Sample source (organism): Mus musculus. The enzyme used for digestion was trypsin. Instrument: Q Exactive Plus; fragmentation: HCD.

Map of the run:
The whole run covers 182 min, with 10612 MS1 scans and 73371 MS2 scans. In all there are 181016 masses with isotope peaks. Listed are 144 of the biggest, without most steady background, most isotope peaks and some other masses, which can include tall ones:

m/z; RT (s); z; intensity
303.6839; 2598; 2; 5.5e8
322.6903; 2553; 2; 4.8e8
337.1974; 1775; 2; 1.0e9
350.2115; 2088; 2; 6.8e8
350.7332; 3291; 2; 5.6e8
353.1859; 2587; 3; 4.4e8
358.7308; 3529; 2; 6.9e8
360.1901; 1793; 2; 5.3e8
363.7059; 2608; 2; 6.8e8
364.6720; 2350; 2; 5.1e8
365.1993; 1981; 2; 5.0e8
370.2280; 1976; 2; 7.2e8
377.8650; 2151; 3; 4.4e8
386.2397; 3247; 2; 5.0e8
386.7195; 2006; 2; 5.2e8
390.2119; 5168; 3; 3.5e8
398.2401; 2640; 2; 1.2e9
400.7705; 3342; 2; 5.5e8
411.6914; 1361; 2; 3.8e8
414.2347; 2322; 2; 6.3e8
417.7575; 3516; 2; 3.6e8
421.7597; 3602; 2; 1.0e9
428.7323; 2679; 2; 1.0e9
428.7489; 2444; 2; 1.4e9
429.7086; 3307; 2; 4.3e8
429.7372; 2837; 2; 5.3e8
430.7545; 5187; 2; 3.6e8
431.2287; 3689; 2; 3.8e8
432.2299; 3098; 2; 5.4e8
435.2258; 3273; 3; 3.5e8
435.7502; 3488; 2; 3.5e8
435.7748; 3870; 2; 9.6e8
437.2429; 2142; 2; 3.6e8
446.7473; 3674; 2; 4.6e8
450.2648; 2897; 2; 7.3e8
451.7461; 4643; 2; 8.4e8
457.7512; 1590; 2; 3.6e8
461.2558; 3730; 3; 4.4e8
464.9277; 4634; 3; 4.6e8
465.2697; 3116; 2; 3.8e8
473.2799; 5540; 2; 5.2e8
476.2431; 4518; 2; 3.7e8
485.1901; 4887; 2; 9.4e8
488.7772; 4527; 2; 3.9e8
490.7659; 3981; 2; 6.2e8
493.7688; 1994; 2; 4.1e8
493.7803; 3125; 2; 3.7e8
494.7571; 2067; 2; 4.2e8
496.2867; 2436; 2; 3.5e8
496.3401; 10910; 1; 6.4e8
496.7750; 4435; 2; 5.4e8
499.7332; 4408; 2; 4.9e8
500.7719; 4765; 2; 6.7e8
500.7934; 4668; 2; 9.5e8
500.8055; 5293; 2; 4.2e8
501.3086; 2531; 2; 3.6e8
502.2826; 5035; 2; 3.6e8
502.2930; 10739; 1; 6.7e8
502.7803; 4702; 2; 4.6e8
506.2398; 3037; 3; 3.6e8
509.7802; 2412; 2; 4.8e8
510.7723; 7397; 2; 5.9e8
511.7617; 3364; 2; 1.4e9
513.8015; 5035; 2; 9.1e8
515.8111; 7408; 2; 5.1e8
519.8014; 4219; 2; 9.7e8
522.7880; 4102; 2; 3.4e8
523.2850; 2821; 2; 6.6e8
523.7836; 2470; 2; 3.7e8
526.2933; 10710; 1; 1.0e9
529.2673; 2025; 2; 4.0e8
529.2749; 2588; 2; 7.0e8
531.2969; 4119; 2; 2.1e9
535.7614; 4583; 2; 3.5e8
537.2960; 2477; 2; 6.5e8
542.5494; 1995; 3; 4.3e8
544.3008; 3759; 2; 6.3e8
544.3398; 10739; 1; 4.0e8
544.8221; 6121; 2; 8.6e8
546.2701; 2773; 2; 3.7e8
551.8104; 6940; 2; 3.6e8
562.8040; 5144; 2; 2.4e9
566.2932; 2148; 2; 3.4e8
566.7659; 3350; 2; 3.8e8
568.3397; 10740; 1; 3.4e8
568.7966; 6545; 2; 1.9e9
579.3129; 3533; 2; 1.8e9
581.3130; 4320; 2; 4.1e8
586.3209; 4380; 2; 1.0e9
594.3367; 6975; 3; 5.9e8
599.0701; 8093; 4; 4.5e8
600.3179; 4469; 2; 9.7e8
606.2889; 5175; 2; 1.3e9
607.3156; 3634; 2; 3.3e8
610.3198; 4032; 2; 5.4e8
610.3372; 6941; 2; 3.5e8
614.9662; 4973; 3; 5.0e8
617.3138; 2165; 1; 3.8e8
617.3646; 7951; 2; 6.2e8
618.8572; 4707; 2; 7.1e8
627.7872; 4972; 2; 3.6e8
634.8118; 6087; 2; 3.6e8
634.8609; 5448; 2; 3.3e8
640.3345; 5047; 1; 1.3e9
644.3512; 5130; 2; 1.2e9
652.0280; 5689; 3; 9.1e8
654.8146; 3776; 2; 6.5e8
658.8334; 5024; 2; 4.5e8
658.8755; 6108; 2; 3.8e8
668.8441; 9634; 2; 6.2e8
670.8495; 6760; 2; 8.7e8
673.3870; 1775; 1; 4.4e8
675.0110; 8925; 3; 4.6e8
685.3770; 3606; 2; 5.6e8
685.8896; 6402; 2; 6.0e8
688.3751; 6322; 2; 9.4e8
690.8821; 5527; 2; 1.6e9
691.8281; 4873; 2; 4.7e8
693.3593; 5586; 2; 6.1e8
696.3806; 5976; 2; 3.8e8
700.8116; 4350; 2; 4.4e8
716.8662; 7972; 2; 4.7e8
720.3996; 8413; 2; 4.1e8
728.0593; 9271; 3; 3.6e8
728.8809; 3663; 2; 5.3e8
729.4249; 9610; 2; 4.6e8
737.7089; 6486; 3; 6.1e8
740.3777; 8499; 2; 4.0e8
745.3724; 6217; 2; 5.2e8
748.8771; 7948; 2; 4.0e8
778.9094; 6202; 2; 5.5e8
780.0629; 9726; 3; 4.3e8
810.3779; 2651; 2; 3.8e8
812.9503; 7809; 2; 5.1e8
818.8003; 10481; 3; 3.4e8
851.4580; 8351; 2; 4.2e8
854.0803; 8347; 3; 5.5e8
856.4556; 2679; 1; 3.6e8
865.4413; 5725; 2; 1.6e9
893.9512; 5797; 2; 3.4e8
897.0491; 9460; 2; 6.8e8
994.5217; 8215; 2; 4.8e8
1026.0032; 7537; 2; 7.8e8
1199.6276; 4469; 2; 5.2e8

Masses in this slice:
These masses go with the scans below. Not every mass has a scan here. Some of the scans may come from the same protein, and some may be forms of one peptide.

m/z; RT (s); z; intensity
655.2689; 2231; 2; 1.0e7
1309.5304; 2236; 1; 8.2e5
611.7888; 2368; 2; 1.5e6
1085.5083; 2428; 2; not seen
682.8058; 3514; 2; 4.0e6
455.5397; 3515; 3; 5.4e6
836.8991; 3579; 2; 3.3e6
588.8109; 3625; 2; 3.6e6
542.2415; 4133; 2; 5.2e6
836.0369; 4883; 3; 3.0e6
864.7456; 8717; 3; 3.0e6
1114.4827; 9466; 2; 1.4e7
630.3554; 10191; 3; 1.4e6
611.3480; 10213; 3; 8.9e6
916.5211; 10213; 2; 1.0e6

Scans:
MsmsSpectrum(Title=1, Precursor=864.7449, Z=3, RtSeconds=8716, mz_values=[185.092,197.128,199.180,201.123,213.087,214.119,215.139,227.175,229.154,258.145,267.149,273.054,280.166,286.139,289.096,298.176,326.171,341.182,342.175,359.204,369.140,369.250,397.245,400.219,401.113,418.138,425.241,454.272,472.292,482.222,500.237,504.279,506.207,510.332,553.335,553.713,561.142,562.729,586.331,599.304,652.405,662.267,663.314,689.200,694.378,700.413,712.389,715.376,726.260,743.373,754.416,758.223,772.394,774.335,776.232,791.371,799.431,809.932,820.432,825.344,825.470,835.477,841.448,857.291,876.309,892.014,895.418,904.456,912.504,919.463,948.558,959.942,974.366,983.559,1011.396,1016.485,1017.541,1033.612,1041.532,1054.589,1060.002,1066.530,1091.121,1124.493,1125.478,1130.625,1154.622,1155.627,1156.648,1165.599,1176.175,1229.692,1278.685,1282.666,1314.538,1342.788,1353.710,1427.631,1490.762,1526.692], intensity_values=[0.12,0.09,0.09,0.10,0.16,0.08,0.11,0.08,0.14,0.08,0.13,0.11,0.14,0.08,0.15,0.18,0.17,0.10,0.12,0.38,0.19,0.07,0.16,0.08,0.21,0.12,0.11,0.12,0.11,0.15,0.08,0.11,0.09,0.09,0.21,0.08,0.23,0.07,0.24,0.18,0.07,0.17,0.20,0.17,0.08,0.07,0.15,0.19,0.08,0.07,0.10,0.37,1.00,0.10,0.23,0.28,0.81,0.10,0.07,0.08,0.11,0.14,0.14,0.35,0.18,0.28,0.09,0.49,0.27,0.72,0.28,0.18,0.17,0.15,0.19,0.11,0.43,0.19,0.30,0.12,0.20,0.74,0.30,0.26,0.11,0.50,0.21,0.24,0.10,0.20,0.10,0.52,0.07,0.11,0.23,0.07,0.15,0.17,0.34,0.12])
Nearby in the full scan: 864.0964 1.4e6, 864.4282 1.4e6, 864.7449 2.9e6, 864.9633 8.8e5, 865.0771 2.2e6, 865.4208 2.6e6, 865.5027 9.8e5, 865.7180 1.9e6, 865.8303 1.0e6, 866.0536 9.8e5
Peptide call: C[Pyro-carbamidomethyl]EQC[Carbamidomethyl]QSVVKPDIVFFGENLPSR
P(correct): 75%
Protein: NAD-dependent protein deacetylase sirtuin-2 (Sirt2, Q8VDQ8), if the peptide is right
What each peak is: y3 359.20; y4 472.29; y5 586.33; y6 715.38; y7 772.39; y8 919.46; y9 1066.53; y10 1165.60; y11 1278.69; y13 1490.76; y14^2+ 809.93; b2 273.05; b3 401.11; b4 561.14; b5 689.20; b6 776.23; b8 974.37; b11 1314.54; b12 1427.63; b13 1526.69; y3-NH3 342.18; y4-H2O 454.27; b6-H2O 758.22; b7-H2O 857.29; int. LPS-H2O 280.17; int. LPS 298.18; int. PDI 326.17; int. KPD 341.18; int. EQC[Carbamidomethyl] 418.14; int. PDIV 425.24

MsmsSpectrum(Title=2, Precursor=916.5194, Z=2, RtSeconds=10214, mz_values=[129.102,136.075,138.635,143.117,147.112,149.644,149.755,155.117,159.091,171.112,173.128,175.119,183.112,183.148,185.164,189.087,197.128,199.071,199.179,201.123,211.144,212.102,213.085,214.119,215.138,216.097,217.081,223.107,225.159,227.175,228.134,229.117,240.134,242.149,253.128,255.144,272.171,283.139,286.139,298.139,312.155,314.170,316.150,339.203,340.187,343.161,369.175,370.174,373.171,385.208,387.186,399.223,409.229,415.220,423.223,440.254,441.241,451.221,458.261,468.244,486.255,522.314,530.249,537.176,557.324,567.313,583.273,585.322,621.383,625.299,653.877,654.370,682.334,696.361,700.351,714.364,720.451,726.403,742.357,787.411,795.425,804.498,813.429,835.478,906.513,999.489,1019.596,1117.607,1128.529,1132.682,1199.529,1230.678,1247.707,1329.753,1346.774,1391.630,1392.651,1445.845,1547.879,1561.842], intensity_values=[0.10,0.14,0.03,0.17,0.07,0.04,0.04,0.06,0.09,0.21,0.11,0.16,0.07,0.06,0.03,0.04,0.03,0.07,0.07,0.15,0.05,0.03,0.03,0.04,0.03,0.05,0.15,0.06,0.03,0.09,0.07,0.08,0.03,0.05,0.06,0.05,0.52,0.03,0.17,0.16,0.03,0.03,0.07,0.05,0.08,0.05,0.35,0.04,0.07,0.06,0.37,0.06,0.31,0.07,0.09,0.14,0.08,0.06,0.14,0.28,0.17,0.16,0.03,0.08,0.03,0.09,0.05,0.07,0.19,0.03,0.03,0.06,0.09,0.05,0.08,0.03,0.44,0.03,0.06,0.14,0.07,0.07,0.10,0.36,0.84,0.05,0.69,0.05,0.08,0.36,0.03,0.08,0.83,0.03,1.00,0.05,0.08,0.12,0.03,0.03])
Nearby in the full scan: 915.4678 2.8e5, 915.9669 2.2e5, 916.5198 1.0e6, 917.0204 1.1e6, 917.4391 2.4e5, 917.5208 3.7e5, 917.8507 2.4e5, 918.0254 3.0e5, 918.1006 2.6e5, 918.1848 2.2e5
Peptide call: GLDTVVDLLADVVLHPR
P(correct): 99%
Protein: Mitochondrial-processing peptidase subunit alpha (Pmpca, Q9DC61)
What each peak is: y1 175.12; y2 272.17; y3 409.23; y4 522.31; y5 621.38; y6 720.45; y7 835.48; y8 906.51; y9 1019.60; y10 1132.68; y11 1247.71; y12 1346.77; y13 1445.85; b2 171.11; b3 286.14; b4 387.19; b5 486.26; b6 585.32; b7 700.35; b8 813.43; y2-NH3 255.14; y11-NH3 1230.68; y12-NH3 1329.75; b4-H2O 369.18; b5-H2O 468.24; b6-H2O 567.31; b7-H2O 682.33; b8-H2O 795.43; a2 143.12; a5 458.26; a6 557.32; int. TV-CO 173.13; int. TV-H2O 183.11; int. DT-CO 189.09; int. DT-H2O 199.07; int. LL-CO 199.18; int. TV 201.12; int. DT 217.08; int. LL 227.18; int. LD 229.12; int. DTV-H2O 298.14; int. VVD 314.17; int. DTV 316.15; int. ADVV 385.21; int. LADV 399.22; int. DTVV 415.22

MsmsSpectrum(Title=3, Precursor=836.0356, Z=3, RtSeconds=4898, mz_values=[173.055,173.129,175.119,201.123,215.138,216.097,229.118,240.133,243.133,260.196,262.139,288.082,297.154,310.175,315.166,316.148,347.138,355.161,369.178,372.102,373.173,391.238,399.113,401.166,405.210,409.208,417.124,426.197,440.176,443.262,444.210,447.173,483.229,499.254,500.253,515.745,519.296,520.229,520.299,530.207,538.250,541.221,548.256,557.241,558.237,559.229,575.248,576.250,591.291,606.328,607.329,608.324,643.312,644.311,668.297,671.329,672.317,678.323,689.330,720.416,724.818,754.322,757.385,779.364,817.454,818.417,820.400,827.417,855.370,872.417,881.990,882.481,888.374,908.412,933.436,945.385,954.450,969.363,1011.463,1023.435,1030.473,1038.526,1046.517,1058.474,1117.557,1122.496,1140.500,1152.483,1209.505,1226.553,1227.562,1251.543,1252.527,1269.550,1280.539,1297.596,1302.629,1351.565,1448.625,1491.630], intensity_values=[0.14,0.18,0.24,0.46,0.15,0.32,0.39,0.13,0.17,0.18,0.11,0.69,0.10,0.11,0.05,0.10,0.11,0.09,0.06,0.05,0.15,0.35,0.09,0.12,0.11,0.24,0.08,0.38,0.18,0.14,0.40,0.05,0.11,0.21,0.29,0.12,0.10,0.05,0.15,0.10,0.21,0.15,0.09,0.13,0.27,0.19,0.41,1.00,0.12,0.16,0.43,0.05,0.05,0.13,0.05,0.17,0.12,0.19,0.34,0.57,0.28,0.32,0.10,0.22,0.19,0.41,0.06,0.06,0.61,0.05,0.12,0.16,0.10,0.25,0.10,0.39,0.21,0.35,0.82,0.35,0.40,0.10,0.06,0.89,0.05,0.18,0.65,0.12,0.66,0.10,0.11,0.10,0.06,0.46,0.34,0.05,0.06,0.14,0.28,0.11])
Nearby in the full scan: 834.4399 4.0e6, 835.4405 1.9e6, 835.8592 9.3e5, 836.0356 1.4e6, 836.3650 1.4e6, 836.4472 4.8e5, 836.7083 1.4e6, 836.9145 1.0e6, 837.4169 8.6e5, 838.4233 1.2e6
Peptide call: AN[Deamidated]DTREEAGLPAAGEDETSWTER
P(correct): 90%
Protein: Chondroitin sulfate proteoglycan 5 (Cspg5, Q71M36)
What each peak is: y1 175.12; y3 405.21; y4 591.29; y5 678.32; y6 779.36; y7 908.41; y8 1023.44; y9 1152.48; y10 1209.51; y11 1280.54; y12 1351.57; y13 1448.63; y13^2+ 724.82; b8 888.37; b9 945.39; b10 1058.47; b12 1226.55; b13 1297.60; b17-H2O^2+ 855.37; a10 1030.47; int. PAA 240.13; int. PAAG 297.15; int. PAAGE 426.20; int. PAAGED 541.22; b12 13C 1227.56

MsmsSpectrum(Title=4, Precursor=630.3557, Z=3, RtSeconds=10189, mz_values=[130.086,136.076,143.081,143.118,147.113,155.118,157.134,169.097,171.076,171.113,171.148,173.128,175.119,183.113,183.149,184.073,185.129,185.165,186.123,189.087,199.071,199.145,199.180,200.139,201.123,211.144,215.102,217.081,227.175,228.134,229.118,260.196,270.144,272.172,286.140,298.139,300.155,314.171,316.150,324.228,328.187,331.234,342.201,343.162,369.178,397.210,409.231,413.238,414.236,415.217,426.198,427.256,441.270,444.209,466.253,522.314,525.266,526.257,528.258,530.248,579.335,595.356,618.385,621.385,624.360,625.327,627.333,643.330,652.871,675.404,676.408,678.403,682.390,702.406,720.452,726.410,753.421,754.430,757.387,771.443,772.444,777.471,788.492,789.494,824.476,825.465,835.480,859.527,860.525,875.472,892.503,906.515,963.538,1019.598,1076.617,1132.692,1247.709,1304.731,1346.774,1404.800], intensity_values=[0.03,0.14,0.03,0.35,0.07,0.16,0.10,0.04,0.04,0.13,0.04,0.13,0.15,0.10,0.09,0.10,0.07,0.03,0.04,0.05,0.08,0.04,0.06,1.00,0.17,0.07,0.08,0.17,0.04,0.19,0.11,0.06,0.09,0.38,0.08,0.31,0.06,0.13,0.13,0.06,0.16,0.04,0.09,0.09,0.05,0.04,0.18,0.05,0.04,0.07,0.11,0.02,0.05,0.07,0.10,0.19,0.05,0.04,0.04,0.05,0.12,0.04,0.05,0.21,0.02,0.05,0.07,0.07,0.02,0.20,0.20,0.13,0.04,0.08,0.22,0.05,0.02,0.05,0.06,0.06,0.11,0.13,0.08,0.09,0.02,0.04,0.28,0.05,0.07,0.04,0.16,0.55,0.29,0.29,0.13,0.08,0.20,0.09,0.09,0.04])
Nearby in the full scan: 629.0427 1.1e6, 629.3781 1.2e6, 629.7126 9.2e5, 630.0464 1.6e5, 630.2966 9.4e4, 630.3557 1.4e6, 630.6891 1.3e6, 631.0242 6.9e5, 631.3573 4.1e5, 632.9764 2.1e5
Peptide call: unknown

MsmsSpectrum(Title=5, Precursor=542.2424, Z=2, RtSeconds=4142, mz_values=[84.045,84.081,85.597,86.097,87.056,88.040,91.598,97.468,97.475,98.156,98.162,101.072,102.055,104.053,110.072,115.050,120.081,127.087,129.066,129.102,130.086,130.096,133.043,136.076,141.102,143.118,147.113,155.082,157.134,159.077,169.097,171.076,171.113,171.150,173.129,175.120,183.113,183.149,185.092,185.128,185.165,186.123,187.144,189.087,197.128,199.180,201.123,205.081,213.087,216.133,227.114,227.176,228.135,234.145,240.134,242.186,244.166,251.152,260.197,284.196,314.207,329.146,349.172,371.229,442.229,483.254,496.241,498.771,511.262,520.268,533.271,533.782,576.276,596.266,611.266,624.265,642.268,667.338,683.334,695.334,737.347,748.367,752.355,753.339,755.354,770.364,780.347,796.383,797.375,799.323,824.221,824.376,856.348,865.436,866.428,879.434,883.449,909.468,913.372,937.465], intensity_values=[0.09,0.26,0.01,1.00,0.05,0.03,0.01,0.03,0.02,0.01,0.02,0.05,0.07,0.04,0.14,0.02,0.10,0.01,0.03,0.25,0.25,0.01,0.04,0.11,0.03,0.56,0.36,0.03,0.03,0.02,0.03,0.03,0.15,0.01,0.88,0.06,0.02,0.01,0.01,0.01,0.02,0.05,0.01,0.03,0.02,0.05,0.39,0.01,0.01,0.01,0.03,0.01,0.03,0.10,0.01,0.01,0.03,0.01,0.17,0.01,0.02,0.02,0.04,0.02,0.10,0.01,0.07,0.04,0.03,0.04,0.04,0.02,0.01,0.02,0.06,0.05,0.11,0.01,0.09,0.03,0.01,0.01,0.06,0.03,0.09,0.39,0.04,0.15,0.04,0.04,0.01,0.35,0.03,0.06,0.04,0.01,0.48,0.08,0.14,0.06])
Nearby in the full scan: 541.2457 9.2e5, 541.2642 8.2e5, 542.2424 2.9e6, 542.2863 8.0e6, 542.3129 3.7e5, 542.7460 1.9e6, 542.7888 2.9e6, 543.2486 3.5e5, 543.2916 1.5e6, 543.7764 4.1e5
Peptide call: GLGGGMDFDSK
P(correct): 99%
Protein: NAD-dependent protein deacetylase sirtuin-2 (Sirt2, Q8VDQ8)
What each peak is: y1 147.11; y2 234.15; y3 349.17; y4 496.24; y5 611.27; y7 799.32; y8 856.35; y9 913.37; b2 171.11; b3 228.14; y1-H2O 129.10; y1-NH3 130.09; y2-H2O 216.13; a2 143.12; imm K-NH3 84.08; imm L/I 86.10; imm D 88.04; imm M 104.05; imm F 120.08

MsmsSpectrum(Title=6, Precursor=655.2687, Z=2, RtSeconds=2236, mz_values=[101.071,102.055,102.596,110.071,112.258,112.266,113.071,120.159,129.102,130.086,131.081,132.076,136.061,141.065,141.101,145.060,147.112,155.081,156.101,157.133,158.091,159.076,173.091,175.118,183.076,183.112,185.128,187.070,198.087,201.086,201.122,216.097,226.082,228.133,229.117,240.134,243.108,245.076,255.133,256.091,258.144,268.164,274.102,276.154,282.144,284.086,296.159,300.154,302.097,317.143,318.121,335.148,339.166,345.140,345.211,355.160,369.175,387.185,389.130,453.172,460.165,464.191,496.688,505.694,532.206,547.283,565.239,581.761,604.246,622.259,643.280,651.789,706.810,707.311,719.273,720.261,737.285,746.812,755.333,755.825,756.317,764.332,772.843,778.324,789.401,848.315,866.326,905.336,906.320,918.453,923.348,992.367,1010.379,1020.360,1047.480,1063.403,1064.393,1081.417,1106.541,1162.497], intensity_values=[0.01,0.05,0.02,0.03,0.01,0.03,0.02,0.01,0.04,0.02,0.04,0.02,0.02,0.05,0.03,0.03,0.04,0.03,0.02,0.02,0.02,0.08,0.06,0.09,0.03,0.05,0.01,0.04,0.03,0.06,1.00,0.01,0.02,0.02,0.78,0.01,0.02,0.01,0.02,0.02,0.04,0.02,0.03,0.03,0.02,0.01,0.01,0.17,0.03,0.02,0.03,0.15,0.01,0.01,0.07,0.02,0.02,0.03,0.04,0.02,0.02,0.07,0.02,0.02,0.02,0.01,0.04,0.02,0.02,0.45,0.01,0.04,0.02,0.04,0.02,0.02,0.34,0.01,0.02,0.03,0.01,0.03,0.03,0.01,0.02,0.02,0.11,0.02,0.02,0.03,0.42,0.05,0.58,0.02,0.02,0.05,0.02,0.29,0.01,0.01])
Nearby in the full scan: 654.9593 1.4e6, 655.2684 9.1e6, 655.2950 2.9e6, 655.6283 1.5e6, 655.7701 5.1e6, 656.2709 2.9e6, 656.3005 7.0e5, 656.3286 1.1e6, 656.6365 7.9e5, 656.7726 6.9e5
Peptide call: DLASGEN[Deamidated]GTEC[Carbamidomethyl]R
P(correct): 99%
Protein: Chondroitin sulfate proteoglycan 5 (Cspg5, Q71M36)
What each peak is: y1 175.12; y2 335.15; y3 464.19; y4 565.24; y5 622.26; y6 737.29; y7 866.33; y8 923.35; y9 1010.38; y9^2+ 505.69; y10 1081.42; b2 229.12; b3 300.15; b4 387.19; y1-NH3 158.09; y2-NH3 318.12; y5-H2O 604.25; y6-H2O 719.27; y6-NH3 720.26; y7-H2O 848.32; y8-H2O 905.34; y8-NH3 906.32; y8-H2O^2+ 453.17; y9-H2O 992.37; y9-H2O^2+ 496.69; y10-H2O 1063.40; y10-NH3 1064.39; y10-H2O^2+ 532.21; b3-H2O 282.14; b4-H2O 369.18; a2 201.12; int. AS-CO 131.08; int. AS-H2O 141.07; int. SG 145.06; int. LA-CO 157.13; int. AS 159.08; int. LA 185.13; int. GE 187.07; int. ASG-H2O 198.09; int. ASG 216.10; int. EN[Deamidated] 245.08; int. SGE-H2O 256.09; int. SGE 274.10; int. GEN[Deamidated]-H2O 284.09; int. GEN[Deamidated] 302.10; int. ASGE 345.14; int. SGEN[Deamidated] 389.13; imm E 102.06

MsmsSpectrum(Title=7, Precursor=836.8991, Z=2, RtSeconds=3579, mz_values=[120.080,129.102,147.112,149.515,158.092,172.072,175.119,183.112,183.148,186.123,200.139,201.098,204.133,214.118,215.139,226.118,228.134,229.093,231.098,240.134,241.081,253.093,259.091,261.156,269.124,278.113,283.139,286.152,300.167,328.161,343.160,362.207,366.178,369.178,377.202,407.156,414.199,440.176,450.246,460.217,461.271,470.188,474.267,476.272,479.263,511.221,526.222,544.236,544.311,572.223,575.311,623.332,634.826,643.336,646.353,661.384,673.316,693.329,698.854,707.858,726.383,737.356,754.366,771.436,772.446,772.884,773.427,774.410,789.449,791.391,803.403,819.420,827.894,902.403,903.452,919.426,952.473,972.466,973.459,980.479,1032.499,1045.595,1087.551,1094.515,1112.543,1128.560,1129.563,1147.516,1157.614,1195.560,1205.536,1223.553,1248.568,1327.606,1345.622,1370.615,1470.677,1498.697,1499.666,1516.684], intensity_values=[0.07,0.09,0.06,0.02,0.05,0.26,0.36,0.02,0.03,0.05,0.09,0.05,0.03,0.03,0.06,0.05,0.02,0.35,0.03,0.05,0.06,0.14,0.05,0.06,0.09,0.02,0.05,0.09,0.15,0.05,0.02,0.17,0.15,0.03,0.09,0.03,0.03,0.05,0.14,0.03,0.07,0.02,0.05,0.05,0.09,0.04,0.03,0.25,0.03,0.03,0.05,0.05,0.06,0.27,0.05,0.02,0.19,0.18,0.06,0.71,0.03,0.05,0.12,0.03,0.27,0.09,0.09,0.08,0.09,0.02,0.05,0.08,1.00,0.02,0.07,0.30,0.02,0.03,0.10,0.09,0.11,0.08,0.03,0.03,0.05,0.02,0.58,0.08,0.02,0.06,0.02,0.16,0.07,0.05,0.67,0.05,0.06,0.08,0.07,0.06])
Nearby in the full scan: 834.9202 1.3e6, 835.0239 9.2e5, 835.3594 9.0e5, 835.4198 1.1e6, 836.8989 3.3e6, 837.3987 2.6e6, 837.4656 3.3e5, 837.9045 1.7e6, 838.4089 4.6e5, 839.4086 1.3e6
Peptide call: EEERPLPENEFQR
P(correct): 99%
Protein: Potassium voltage-gated channel subfamily A member 2 (Kcna2, P63141)
What each peak is: y1 175.12; y3 450.25; y5 693.33; y7 919.43; y7^2+ 460.22; y9 1129.56; y10^2+ 643.34; y11^2+ 707.86; b2 259.09; b4 544.24; b6 754.37; b9 1094.52; b10 1223.55; b11 1370.62; y1-NH3 158.09; y2-NH3 286.15; y7-NH3 902.40; y9-NH3 1112.54; y10-NH3^2+ 634.83; y11-H2O^2+ 698.85; b2-H2O 241.08; b4-H2O 526.22; b6-NH3^2+ 369.18; b10-H2O 1205.54; a2 231.10; a6 726.38; a10 1195.56; p-H2O^2+ 827.89; int. PENE 470.19; imm F 120.08

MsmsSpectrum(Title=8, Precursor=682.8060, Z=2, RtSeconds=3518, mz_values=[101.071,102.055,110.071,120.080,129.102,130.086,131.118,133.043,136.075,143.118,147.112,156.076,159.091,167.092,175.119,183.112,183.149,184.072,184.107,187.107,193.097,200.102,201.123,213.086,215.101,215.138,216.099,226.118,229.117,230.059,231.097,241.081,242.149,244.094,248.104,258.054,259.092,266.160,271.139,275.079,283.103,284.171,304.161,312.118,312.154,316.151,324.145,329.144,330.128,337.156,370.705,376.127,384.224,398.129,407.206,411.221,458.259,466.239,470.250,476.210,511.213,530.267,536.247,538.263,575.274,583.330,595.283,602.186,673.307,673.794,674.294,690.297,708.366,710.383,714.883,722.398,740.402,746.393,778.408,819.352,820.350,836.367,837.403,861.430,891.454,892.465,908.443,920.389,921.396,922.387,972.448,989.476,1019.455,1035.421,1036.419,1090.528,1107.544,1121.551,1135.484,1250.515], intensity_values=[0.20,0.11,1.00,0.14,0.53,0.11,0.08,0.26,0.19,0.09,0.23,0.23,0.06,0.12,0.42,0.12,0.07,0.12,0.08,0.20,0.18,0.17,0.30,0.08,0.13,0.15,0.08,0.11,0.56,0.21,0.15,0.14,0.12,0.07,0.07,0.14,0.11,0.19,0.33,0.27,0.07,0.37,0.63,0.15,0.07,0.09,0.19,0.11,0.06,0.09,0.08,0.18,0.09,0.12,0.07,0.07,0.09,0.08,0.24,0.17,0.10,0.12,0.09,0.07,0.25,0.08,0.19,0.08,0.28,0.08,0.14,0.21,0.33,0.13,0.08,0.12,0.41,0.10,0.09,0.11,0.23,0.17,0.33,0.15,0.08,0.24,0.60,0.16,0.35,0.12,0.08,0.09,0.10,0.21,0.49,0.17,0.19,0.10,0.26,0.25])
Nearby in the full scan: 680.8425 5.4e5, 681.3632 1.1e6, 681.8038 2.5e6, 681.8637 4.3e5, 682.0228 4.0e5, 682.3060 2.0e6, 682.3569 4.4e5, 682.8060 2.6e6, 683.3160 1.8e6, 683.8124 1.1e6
Peptide call: C[Carbamidomethyl]NTQDYIWHK
P(correct): 99%
Protein: Chondroitin sulfate proteoglycan 5 (Cspg5, Q71M36)
What each peak is: y1 147.11; y2 284.17; y3 470.25; y4 583.33; y5 746.39; y6 861.43; y7 989.48; y8 1090.53; b2 275.08; b3 376.13; y1-H2O 129.10; y1-NH3 130.09; y2-H2O 266.16; y7-NH3 972.45; b2-NH3 258.05; b5-NH3 602.19; a1 133.04; p-H2O^2+ 673.79; p-NH3^2+ 674.29; imm Q 101.07; imm H 110.07; imm Y 136.08; imm W 159.09
Likely co-fragmented peptide: EEAQAEIEQYR (2+, m/z 683.32): y1 175.12; b2 259.09; b3 330.13; y3 466.24; y4 595.28; y5 708.37; y6 837.40; y7 908.44; y9 1107.54

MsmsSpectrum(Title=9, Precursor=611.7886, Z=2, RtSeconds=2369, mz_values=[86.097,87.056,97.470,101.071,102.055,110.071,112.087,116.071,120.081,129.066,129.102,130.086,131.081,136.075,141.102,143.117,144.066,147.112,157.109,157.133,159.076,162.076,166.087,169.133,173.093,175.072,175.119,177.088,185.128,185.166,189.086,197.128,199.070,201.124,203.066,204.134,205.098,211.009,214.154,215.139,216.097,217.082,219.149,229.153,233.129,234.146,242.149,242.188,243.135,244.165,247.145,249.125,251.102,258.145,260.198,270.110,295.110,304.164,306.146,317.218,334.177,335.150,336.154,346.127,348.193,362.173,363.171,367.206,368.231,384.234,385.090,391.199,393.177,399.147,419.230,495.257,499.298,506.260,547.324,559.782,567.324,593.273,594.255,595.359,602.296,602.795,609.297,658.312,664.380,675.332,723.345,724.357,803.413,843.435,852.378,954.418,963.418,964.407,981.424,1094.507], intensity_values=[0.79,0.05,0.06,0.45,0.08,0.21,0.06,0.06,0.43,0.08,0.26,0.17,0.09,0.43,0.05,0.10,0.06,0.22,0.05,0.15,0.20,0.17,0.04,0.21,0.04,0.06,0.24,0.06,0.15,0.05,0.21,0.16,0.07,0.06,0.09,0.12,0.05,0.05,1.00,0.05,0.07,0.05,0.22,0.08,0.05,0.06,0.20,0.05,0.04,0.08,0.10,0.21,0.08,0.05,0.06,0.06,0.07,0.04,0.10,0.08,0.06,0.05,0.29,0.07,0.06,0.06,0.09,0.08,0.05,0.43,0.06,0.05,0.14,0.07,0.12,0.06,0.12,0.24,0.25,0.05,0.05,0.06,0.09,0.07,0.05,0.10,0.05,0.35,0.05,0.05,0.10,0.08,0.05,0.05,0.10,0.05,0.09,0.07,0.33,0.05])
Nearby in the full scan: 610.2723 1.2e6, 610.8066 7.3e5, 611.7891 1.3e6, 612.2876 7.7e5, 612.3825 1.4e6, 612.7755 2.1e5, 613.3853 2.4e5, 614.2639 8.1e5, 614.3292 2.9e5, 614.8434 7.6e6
Peptide call: [Carbamidomethyl]-AIEENNNFSK
P(correct): 80%
Protein: Stathmin (Stmn1, P54227) (or a close relative), if the peptide is right
What each peak is: y1 147.11; y2 234.15; y4 495.26; y5 609.30; y6 723.35; y6^2+ 362.17; y7 852.38; y8 981.42; y9 1094.51; b1 129.07; b2 242.15; y1-H2O 129.10; y1-NH3 130.09; y8-H2O 963.42; y8-NH3 964.41; a1 101.07; a2 214.15; imm L/I 86.10; imm N 87.06; imm E 102.06; imm F 120.08

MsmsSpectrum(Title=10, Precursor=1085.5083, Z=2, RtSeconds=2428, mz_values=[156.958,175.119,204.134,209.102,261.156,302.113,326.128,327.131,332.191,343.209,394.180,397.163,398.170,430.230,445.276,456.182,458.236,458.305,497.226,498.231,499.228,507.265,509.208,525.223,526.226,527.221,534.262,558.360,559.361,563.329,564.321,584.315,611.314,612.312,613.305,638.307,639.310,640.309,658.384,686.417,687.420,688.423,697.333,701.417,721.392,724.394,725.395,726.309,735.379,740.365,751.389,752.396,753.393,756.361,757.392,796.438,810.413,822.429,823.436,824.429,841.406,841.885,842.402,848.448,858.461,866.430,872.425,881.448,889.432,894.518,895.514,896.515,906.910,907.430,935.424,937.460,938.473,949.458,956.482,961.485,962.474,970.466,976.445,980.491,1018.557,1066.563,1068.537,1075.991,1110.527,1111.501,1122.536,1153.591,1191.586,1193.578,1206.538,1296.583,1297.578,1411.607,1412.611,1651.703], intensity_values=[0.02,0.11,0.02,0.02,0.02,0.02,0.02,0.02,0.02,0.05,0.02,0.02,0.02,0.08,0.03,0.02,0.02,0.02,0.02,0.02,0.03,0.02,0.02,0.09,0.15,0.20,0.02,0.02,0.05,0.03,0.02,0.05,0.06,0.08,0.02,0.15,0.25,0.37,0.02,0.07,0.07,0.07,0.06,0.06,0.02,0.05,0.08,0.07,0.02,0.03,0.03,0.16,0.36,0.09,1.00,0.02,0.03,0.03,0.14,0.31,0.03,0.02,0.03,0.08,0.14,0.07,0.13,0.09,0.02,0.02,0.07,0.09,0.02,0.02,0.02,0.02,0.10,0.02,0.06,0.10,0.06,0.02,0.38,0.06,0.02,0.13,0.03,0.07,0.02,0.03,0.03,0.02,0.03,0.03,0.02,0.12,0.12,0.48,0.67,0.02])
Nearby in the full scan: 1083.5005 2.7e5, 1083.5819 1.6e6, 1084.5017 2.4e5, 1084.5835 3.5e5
Peptide call: IGGEEGGRPQEADDPAAGSQAR with an M+2 precursor
P(correct): 70%
Protein: Sphingomyelin phosphodiesterase 3 (Smpd3, Q9JJY3), if the peptide is right
What each peak is: y1 175.12; y8 757.39; y9 872.43; y17^2+ 841.89; b8 756.36; b11 1110.53; b13 1296.58; b14 1411.61; y8-NH3 740.37; y13-H2O 1297.58; b6-H2O 525.22; p-NH3^2+ 1075.99; b6-H2O 13C 526.23; b14 13C 1412.61

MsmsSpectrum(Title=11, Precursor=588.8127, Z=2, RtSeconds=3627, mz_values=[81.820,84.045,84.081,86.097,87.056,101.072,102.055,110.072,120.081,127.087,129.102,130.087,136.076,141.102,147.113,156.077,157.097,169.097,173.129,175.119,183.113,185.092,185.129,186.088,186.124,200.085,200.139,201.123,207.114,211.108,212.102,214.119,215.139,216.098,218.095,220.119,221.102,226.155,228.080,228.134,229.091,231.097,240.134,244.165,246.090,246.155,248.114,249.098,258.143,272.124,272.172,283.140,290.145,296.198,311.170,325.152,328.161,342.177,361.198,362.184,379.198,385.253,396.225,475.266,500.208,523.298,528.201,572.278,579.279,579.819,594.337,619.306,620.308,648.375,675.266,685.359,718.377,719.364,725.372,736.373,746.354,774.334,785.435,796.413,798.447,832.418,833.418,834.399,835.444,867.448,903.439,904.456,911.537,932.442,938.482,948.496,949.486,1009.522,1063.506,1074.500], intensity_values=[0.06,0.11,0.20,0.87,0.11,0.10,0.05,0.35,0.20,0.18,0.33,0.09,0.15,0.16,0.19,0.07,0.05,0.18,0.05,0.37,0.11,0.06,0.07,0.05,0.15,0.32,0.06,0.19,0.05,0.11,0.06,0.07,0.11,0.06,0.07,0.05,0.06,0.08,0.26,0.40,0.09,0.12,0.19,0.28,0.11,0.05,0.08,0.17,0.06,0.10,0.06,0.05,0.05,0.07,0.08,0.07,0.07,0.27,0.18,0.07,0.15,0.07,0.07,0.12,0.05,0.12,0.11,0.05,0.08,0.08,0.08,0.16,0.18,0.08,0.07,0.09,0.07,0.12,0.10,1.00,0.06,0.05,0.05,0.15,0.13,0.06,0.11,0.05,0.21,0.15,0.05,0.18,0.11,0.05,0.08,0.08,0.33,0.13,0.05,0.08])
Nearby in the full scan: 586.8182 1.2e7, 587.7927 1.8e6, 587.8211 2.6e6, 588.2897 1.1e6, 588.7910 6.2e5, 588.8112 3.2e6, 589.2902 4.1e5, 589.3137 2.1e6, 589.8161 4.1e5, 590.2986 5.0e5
Peptide call: LNNVFNTQAR
P(correct): 98%
Protein: Sphingomyelin phosphodiesterase 3 (Smpd3, Q9JJY3)
What each peak is: y1 175.12; y2 246.16; y4 475.27; y6 736.37; y7 835.44; y8 949.49; b2 228.13; b3 342.18; y5-NH3 572.28; b2-NH3 211.11; b3-NH3 325.15; a2 200.14; int. NNV 328.16; imm Q-NH3 84.05; imm L/I 86.10; imm N 87.06; imm Q 101.07; imm F 120.08

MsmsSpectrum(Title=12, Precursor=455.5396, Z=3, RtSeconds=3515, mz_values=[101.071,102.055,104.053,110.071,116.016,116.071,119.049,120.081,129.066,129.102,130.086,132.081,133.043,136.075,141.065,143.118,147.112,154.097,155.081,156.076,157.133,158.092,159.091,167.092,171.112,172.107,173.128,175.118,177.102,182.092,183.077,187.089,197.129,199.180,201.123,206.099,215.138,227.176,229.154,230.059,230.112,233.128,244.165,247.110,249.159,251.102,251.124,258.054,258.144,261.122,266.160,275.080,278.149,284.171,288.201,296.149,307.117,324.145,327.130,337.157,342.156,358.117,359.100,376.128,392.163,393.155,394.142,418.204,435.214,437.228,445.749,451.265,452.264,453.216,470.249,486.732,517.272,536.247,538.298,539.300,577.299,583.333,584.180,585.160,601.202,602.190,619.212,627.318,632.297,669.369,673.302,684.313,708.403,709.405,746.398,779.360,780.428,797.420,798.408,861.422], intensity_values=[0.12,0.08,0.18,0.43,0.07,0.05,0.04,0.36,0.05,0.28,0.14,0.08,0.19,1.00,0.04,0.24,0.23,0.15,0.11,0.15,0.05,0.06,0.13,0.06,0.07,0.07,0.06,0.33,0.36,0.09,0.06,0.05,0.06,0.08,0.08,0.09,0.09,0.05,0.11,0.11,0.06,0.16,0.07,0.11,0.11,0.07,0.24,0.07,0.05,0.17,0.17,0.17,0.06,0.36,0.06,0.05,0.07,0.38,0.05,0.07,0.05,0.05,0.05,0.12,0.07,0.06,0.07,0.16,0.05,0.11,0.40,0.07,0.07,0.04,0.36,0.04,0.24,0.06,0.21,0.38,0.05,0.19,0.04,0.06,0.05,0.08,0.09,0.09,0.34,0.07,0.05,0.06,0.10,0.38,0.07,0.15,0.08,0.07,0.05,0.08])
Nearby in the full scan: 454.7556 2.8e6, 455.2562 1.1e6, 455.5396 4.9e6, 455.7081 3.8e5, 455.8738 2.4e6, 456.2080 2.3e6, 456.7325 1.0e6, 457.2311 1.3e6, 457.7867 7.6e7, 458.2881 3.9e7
The same neutral mass as scan 8, at another charge and at about the same time. Recurring here: scan 8's b2, b3, y1, y2, y3, y4, y5 and y6.
Peptide call: C[Carbamidomethyl]NTQDYIWHK
P(correct): 99%
Protein: Chondroitin sulfate proteoglycan 5 (Cspg5, Q71M36)
What each peak is: y1 147.11; y2 284.17; y3 470.25; y4 583.33; y5 746.40; y6 861.42; b2 275.08; b3 376.13; b5 619.21; y1-H2O 129.10; y1-NH3 130.09; y2-H2O 266.16; y7-NH3^2+ 486.73; b2-NH3 258.05; b3-H2O 358.12; b3-NH3 359.10; b5-H2O 601.20; b5-NH3 602.19; a1 133.04; int. IWH 437.23; imm Q 101.07; imm H 110.07; imm Y 136.08; imm W 159.09

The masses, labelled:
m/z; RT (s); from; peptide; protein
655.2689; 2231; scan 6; DLASGEN[Deamidated]GTEC[Carbamidomethyl]R; Cspg5
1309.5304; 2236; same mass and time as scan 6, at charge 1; DLASGEN[Deamidated]GTEC[Carbamidomethyl]R; Cspg5
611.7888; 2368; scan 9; [Carbamidomethyl]-AIEENNNFSK (uncertain); Stmn1 (or a close relative), if the peptide is right
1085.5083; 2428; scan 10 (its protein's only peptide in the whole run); IGGEEGGRPQEADDPAAGSQAR with an M+2 precursor (uncertain); Smpd3, if the peptide is right (rests on one peptide)
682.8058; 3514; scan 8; C[Carbamidomethyl]NTQDYIWHK; Cspg5
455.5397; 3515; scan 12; C[Carbamidomethyl]NTQDYIWHK; Cspg5
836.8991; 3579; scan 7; EEERPLPENEFQR; Kcna2
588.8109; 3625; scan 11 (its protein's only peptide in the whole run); LNNVFNTQAR; Smpd3 (rests on one peptide)
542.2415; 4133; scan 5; GLGGGMDFDSK; Sirt2
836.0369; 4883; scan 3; AN[Deamidated]DTREEAGLPAAGEDETSWTER; Cspg5
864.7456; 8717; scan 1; C[Pyro-carbamidomethyl]EQC[Carbamidomethyl]QSVVKPDIVFFGENLPSR (uncertain); Sirt2, if the peptide is right
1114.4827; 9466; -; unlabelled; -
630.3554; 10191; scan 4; unlabelled; -
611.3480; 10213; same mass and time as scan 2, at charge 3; GLDTVVDLLADVVLHPR; Pmpca
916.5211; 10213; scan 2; GLDTVVDLLADVVLHPR; Pmpca

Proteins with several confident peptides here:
- Scans 3, 6, 8 and 12: 3 peptides of Chondroitin sulfate proteoglycan 5 (Cspg5, Q71M36). These scans cover residues 56-78, 349-360 and 399-408 of its 566 residues.